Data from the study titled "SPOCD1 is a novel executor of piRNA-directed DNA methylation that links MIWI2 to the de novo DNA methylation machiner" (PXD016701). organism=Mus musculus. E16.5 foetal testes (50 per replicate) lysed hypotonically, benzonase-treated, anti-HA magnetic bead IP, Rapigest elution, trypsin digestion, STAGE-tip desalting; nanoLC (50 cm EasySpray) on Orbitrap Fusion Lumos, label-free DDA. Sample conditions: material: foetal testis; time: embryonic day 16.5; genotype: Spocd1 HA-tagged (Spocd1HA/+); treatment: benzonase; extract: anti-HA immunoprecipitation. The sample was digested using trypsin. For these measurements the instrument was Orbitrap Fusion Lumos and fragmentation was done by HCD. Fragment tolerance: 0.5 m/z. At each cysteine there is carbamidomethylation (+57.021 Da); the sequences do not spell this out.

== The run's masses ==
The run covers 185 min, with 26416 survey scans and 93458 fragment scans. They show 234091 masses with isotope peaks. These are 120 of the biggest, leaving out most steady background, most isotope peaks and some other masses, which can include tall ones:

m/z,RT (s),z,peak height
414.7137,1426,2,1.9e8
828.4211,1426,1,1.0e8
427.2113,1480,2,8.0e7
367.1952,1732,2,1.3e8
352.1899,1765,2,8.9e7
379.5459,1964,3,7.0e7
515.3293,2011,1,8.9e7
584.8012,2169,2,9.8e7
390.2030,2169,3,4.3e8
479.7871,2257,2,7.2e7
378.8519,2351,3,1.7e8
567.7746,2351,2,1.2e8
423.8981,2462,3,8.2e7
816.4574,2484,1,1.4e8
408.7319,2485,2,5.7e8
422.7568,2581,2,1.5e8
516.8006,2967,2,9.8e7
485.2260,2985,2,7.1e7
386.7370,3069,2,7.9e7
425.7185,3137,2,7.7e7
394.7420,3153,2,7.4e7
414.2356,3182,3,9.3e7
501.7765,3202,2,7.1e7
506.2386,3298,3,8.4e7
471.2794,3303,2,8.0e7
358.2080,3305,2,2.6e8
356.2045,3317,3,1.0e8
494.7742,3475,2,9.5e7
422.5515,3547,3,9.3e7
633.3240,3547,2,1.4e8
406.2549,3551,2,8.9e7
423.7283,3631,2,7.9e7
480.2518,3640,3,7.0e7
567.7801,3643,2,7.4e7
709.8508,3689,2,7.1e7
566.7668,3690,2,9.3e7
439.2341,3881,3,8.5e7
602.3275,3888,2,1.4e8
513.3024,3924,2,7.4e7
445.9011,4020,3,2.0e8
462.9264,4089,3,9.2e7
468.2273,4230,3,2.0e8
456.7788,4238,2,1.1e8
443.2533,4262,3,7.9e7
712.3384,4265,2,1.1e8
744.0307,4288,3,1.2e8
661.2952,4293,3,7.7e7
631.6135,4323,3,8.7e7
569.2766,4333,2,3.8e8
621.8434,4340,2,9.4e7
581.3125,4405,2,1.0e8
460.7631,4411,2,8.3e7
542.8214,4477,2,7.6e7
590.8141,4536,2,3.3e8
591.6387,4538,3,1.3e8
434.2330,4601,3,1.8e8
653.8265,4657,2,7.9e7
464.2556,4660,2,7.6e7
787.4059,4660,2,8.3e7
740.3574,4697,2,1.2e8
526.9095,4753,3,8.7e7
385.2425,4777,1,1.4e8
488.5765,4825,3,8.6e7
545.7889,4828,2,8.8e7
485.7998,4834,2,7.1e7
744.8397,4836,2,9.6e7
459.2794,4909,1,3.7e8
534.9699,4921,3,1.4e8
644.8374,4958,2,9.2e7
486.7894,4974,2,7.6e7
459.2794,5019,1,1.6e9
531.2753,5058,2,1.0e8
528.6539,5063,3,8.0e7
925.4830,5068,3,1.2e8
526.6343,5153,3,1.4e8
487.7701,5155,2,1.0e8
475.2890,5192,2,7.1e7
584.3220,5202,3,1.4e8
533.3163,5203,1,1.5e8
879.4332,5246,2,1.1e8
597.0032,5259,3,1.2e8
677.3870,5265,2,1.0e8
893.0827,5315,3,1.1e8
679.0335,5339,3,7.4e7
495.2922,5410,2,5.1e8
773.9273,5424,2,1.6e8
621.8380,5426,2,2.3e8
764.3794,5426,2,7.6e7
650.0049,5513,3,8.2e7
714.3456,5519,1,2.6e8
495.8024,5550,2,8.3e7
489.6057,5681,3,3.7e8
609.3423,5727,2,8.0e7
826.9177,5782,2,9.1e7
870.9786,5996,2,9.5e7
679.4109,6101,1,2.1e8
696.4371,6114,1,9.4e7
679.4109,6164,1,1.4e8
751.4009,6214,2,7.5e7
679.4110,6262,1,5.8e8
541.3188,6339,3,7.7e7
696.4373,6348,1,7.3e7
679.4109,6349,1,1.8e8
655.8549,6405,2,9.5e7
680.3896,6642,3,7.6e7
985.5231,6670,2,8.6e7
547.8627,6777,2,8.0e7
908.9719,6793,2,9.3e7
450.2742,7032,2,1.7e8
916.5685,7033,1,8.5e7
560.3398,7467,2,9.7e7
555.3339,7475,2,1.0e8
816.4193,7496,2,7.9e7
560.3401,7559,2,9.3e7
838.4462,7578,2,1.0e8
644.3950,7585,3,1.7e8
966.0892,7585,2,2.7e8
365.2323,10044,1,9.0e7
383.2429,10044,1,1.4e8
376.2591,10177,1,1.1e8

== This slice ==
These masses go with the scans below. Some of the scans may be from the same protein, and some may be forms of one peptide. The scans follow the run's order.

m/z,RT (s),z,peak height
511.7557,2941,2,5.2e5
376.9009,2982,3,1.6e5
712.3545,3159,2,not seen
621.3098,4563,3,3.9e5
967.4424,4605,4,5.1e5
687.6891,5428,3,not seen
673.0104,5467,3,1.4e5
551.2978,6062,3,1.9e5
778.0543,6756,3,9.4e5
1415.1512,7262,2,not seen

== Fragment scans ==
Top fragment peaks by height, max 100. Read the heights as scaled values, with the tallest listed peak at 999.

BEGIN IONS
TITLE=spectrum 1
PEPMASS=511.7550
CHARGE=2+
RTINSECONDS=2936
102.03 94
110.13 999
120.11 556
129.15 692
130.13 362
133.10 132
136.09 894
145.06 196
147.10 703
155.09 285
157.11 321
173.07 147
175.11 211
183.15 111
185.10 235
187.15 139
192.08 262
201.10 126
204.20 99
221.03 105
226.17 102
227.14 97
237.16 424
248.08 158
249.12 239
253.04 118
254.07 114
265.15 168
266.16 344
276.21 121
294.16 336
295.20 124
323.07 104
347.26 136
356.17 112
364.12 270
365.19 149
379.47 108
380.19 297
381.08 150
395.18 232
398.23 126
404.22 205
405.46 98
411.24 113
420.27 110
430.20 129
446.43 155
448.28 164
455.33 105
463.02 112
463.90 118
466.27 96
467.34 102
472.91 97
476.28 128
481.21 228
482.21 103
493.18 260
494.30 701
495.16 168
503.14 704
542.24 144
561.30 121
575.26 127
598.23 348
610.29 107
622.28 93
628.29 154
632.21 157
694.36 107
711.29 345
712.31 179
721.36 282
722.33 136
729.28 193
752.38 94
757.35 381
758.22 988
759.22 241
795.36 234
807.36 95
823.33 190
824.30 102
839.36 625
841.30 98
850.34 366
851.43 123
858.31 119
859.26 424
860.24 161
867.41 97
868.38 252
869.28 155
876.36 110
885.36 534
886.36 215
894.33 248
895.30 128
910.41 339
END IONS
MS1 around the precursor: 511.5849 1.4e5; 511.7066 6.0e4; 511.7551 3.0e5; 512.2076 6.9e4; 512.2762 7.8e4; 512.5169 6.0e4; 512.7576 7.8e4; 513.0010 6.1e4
Fragment matches: 147.10 = y1, 294.16 = y2, 395.18 = y3, 542.24 = y4, 757.35 = y6, 885.36 = y7, 266.16 = b2, 380.19 = b3, 481.21 = b4, 628.29 = b5, 729.28 = b6, 876.36 = b7, 129.15 = y1-H2O, 867.41 = y7-H2O, 868.38 = y7-NH3, 248.08 = b2-H2O, 249.12 = b2-NH3, 610.29 = b5-H2O, 711.29 = b6-H2O, 120.11 = imm. F, 869.28 = y7-NH3 isotope, 886.36 = y7 isotope
Matches:
- HQNTFTFK (very high)

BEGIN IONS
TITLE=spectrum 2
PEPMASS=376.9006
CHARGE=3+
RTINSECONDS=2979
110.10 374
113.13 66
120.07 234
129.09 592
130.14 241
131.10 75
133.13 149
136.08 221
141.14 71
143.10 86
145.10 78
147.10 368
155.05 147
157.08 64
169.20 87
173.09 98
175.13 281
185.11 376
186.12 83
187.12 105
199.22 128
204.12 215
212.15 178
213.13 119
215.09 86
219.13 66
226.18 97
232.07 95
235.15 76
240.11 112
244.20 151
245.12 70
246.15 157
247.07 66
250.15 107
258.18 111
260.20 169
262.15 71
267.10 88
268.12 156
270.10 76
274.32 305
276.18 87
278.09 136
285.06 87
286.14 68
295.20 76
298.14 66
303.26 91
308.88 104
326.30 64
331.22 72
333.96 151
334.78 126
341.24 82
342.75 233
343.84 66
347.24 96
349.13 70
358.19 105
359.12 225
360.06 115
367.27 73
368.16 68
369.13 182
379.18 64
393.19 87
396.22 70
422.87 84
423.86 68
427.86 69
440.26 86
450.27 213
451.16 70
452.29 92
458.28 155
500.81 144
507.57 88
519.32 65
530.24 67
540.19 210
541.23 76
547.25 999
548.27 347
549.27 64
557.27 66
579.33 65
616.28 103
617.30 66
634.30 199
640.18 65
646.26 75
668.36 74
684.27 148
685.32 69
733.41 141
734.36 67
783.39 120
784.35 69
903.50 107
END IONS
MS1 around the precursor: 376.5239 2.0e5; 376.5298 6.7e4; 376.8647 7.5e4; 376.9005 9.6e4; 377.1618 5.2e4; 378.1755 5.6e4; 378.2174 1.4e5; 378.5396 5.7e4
Fragment matches: 175.13 = y1, 303.26 = y2, 450.27 = y3, 547.25 = y4, 274.32 = y4 2+, 634.30 = y5, 733.41 = y6, 367.27 = y6 2+, 903.50 = y8, 452.29 = y8 2+, 500.81 = y9 2+, 226.18 = b2, 396.22 = b4, 157.08 = y1-H2O, 530.24 = y4-NH3, 379.18 = b4-NH3, 120.07 = imm. F, 451.16 = y3 isotope, 548.27 = y4 isotope, 734.36 = y6 isotope
Matches:
- KPGIVSPFKR (very high)

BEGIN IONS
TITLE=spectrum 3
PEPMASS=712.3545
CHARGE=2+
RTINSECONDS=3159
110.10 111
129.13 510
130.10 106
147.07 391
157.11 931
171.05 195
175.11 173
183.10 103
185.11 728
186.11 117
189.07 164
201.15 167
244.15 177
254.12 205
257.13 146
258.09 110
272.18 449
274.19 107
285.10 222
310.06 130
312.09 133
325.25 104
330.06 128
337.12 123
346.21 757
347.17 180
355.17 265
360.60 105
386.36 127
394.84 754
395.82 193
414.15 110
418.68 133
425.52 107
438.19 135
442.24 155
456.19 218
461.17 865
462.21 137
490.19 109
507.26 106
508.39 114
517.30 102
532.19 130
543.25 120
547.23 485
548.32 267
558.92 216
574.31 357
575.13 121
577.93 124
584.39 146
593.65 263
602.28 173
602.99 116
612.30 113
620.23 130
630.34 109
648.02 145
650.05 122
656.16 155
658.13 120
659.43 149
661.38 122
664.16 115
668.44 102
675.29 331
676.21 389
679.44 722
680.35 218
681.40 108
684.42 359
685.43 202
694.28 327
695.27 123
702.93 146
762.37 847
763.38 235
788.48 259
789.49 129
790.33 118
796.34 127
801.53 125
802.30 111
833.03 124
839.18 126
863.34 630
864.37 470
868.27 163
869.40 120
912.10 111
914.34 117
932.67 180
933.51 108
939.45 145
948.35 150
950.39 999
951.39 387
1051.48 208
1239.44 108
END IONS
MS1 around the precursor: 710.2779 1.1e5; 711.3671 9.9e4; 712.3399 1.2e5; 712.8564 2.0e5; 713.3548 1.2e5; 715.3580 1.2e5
Fragment matches: 175.11 = y1, 346.21 = y3, 461.17 = y4, 574.31 = y5, 675.29 = y6, 762.37 = y7, 863.34 = y8, 950.39 = y9, 1051.48 = y10, 1239.44 = y12, 620.23 = y12 2+, 185.11 = b2, 272.18 = b3, 254.12 = b3-H2O, 355.17 = b4-H2O, 456.19 = b5-H2O, 543.25 = b6-H2O, 244.15 = a3, 157.11 = a2 or y1-H2O, 462.21 = y4 isotope, 575.13 = y5 isotope, 763.38 = y7 isotope, 951.39 = y9 isotope
Matches:
- ALSTTSTSTIN(deam)GNR (high)
- ALSTTSTSTINGN(deam)R (very low)

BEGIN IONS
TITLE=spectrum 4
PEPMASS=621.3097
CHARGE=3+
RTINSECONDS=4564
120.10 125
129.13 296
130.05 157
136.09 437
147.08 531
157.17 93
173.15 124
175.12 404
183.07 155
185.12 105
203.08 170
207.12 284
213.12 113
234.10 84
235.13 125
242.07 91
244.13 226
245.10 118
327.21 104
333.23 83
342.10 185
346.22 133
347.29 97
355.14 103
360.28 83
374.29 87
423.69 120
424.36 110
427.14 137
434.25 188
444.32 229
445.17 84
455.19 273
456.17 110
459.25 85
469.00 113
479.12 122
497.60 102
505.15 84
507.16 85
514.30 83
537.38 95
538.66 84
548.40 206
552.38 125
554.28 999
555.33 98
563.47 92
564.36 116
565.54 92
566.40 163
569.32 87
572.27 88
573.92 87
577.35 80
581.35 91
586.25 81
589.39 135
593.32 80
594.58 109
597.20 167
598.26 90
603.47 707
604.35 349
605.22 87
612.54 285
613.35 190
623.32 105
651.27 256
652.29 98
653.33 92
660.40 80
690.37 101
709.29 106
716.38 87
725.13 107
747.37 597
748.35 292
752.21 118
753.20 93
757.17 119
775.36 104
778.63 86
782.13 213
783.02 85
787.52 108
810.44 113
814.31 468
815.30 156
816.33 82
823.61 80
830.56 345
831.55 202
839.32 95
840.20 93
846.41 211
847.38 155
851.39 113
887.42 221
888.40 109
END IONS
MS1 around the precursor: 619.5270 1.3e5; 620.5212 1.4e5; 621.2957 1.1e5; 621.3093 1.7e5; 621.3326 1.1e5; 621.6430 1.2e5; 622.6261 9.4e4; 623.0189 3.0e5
Fragment matches: 147.08 = y1, 346.22 = y3, 589.39 = y5, 690.37 = y6, 747.37 = y7, 846.41 = y8, 423.69 = y8 2+, 603.47 = y11 2+, 782.13 = y14 2+, 830.56 = y15 2+, 554.28 = y15 3+, 203.08 = b2, 427.14 = b8 2+, 175.12 = a2, 136.09 = imm. Y, 748.35 = y7 isotope
Matches:
- DSPDELPVYVGTNEAKK (very high)

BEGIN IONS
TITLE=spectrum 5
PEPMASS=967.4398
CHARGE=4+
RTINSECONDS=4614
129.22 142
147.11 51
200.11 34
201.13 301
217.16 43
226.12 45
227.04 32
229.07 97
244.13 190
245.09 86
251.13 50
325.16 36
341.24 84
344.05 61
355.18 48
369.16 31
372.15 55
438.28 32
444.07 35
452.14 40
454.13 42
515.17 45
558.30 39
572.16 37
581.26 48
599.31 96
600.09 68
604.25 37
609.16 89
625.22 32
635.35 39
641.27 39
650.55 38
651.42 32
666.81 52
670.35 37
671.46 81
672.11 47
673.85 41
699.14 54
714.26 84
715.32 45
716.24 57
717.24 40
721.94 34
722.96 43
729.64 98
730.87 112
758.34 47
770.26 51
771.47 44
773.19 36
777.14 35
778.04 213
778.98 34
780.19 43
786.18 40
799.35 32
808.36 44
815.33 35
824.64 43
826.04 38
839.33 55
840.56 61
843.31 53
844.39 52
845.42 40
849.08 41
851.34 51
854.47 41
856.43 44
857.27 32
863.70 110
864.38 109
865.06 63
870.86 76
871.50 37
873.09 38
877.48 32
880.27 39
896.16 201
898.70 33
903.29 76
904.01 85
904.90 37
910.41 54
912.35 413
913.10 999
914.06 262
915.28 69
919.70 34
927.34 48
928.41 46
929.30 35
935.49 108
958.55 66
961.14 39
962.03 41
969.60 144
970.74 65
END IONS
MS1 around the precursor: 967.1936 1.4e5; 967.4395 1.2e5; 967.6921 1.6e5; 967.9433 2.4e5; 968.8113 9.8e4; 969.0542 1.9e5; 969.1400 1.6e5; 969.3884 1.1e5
Fragment matches: nothing assigned
Matches: not identified

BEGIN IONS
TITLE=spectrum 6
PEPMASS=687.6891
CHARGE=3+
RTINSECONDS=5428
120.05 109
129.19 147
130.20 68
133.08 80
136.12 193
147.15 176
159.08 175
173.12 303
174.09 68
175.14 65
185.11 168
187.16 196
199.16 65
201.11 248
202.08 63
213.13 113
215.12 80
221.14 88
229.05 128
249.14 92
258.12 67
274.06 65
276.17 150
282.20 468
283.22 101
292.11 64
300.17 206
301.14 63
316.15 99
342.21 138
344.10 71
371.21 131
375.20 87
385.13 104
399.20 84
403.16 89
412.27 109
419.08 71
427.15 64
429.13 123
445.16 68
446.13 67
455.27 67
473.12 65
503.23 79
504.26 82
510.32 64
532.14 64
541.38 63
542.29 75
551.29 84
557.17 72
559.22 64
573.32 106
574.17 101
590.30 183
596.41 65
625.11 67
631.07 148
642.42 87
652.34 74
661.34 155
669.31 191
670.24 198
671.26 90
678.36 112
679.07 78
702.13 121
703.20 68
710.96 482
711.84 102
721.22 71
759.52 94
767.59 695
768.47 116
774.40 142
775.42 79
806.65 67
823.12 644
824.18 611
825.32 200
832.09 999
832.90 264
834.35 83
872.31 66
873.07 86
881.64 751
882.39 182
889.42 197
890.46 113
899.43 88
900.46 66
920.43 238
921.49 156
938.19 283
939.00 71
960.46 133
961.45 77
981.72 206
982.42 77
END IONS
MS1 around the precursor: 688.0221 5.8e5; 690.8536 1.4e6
Fragment matches: 147.15 = y1, 276.17 = y2, 375.20 = y3, 503.23 = y4, 590.30 = y5, 661.34 = y6, 774.40 = y7, 889.42 = y8, 960.46 = y9, 631.07 = y12 2+, 710.96 = y13 2+, 767.59 = y14 2+, 832.09 = y15 2+, 881.64 = y16 2+, 938.19 = y17 2+, 981.72 = y18 2+, 187.16 = b2, 300.17 = b3, 399.20 = b4, 551.29 = b10 2+, 258.12 = y2-H2O, 823.12 = y15-H2O 2+, 282.20 = b3-H2O, 510.32 = b5-H2O, 542.29 = b10-H2O 2+, 159.08 = a2, 371.21 = a4, 573.32 = y11 2+ or y5-NH3, 775.42 = y7 isotope, 890.46 = y8 isotope, 961.45 = y9 isotope
Matches:
- VSLVELCDGQADLASKVEK (very high)

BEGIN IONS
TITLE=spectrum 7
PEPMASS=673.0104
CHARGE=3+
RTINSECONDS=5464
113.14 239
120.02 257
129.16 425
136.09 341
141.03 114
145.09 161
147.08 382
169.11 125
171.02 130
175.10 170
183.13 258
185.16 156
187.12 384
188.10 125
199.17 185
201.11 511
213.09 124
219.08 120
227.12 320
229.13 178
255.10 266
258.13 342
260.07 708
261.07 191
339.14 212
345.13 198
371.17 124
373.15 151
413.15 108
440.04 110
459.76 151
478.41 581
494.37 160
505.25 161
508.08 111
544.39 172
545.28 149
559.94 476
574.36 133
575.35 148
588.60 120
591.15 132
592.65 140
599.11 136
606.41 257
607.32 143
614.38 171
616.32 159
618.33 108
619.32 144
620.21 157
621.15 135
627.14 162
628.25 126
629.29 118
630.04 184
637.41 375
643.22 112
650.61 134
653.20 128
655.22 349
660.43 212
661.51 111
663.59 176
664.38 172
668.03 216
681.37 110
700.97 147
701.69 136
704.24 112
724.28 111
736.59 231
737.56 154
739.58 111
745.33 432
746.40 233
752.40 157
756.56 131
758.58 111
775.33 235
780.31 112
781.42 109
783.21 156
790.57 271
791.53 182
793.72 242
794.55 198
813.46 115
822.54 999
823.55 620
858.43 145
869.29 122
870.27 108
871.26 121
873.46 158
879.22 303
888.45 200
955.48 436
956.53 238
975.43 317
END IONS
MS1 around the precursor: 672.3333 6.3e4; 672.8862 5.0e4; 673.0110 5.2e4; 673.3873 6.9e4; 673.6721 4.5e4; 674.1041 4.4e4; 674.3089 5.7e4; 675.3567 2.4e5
Fragment matches: 745.33 = y6, 873.46 = y8, 606.41 = y11 2+, 736.59 = y13 2+, 822.54 = y15 2+, 145.09 = b2, 373.15 = b4, 260.07 = y2 or b3, 879.22 = y16 2+ or b17 2+, 746.40 = y6 isotope
Matches:
- SGDLGDMEPLKGAPLM(ox)QKI isolated at M+1 (high)
- SGDLGDMEPLKGAP(ox)LMQKI isolated at M+1 (very low)

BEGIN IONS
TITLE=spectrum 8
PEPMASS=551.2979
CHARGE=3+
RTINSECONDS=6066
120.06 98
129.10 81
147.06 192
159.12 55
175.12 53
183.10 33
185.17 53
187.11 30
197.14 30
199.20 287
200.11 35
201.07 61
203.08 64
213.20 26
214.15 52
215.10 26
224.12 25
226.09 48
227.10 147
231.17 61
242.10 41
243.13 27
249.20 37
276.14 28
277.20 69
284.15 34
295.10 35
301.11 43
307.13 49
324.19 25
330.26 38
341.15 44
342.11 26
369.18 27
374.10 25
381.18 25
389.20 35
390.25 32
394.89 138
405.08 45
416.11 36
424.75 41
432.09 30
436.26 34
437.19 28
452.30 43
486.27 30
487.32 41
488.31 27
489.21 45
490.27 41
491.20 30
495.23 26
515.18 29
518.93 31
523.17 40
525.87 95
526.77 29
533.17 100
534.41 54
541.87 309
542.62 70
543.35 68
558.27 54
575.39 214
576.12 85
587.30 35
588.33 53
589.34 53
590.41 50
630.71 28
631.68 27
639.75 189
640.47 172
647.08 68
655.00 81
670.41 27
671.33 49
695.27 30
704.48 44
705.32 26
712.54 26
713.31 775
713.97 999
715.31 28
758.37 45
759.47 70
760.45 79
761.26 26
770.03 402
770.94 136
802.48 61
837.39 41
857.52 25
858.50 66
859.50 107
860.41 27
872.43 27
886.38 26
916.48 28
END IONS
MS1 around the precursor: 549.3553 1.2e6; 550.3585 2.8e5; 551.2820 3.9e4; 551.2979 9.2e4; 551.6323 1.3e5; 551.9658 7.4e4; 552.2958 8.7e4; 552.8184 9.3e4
Fragment matches: 175.12 = y1, 276.14 = y2, 389.20 = y3, 394.89 = y6 2+, 525.87 = y8 2+, 575.39 = y9 2+, 639.75 = y10 2+, 713.31 = y11 2+, 770.03 = y12 2+, 227.10 = b2, 199.20 = a2, 120.06 = imm. F
Matches:
- ILFEVFDENRLTR (high)
- LLFEVFDENRLTR (very low)

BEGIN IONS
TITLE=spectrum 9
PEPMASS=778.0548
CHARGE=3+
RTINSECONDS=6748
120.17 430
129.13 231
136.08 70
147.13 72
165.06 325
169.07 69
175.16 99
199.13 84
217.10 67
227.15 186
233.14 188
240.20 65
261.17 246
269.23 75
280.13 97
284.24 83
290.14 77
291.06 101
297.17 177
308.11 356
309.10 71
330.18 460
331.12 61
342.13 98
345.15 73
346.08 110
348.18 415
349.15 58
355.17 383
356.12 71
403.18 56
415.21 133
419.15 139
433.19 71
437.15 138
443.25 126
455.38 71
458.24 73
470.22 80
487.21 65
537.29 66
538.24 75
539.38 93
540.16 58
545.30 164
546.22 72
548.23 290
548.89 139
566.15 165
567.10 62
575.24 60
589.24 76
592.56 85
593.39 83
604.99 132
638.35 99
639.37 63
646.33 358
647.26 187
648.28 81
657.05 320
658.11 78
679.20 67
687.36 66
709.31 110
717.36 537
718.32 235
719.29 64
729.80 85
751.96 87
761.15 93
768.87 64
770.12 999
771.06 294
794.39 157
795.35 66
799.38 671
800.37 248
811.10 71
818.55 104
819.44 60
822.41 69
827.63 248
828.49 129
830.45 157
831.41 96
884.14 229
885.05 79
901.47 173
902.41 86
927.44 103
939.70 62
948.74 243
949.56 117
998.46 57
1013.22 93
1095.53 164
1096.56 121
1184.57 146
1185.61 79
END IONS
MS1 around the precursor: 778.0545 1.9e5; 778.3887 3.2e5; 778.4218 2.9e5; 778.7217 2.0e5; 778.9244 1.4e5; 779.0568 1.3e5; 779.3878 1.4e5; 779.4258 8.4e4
Fragment matches: 175.16 = y1, 345.15 = y3, 458.24 = y4, 545.30 = y5, 646.33 = y6, 717.36 = y7, 830.45 = y8, 901.47 = y9, 1184.57 = y12, 657.05 = y13 2+, 770.12 = y15 2+, 827.63 = y16 2+, 884.14 = y17 2+, 948.74 = y18 2+, 1013.22 = y19 2+, 308.11 = b2, 437.15 = b3, 566.15 = b4, 679.20 = b5, 794.39 = b6, 751.96 = b13 2+, 290.14 = b2-H2O, 419.15 = b3-H2O, 548.23 = b4-H2O, 799.38 = b14-H2O 2+, 280.13 = a2, 120.17 = imm. F, 546.22 = y5 isotope, 567.10 = b4 isotope, 647.26 = y6 isotope, 718.32 = y7 isotope, 795.35 = b6 isotope, 831.41 = y8 isotope, 902.41 = y9 isotope, 1185.61 = y12 isotope
Matches:
- FCEELDPEKPADALATSLGLR (very high)

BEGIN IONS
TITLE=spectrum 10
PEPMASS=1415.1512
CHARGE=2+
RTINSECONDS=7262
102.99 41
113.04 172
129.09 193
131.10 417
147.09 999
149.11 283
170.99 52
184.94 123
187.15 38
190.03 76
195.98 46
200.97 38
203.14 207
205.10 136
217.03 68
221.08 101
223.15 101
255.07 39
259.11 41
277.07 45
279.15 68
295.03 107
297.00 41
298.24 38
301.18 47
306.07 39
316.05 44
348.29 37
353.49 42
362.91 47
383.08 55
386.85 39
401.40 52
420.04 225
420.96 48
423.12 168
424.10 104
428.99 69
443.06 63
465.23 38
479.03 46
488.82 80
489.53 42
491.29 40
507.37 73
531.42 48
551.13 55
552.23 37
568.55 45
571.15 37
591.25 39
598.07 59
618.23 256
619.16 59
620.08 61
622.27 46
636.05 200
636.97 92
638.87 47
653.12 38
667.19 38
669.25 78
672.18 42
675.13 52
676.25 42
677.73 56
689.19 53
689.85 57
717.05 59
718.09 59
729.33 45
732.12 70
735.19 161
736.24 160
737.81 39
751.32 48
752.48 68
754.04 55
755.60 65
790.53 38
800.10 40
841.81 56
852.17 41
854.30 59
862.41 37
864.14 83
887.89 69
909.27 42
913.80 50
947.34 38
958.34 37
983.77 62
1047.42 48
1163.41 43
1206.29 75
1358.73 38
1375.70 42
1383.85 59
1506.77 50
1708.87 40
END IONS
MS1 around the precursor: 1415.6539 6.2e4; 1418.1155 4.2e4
Fragment matches: 147.09 = y1, 423.12 = y3, 551.13 = y4, 622.27 = y5, 751.32 = y6, 1506.77 = y13, 190.03 = b1, 420.04 = b3, 636.05 = b5, 735.19 = b6, 864.14 = b7, 129.09 = y1-H2O, 259.11 = y2-NH3, 862.41 = y7-NH3, 1375.70 = y12-H2O, 618.23 = b5-H2O, 277.07 = a2, 479.03 = a4, 420.96 = b3 isotope, 619.16 = b5-H2O isotope, 636.97 = b5 isotope
Matches:
- (ac)-M(ox)DDSEVESTASILASVKEQEAQFEK (very high)

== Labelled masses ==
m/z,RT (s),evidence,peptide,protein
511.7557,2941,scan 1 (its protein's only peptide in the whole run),HQNTFTFK,Uncharacterized protein C9orf85 homolog (Q9CQ90) (rests on one peptide)
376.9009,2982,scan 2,KPGIVSPFKR,Ccm2
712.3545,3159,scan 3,ALSTTSTSTIN(deam)GNR (site uncertain),Ccm2
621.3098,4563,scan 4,DSPDELPVYVGTNEAKK,Hpf1
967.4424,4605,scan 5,no label,-
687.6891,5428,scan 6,VSLVELCDGQADLASKVEK,Fam120c
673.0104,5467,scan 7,SGDLGDMEPLKGAPLM(ox)QKI isolated at M+1 (site uncertain),Ctnnd1
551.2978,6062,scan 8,ILFEVFDENRLTR,Nedd4 (or a close relative)
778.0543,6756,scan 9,FCEELDPEKPADALATSLGLR,Hpf1
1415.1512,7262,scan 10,(ac)-M(ox)DDSEVESTASILASVKEQEAQFEK,Ctnnd1

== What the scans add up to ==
- Scans 2 and 3: 2 peptides of Cerebral cavernous malformations protein 2 homolog (Ccm2, Q8K2Y9). These scans cover residues 10-19 and 400-413 of its 453 residues.
- Scans 4 and 9: 2 peptides of Histone PARylation factor 1 (Hpf1, Q8CFE2). These scans cover residues 59-79 and 134-150 of its 346 residues.
- Scans 7 and 10: 2 peptides of Catenin delta-1 (Ctnnd1, P30999). These scans cover residues 1-25 and 920-938 of its 938 residues.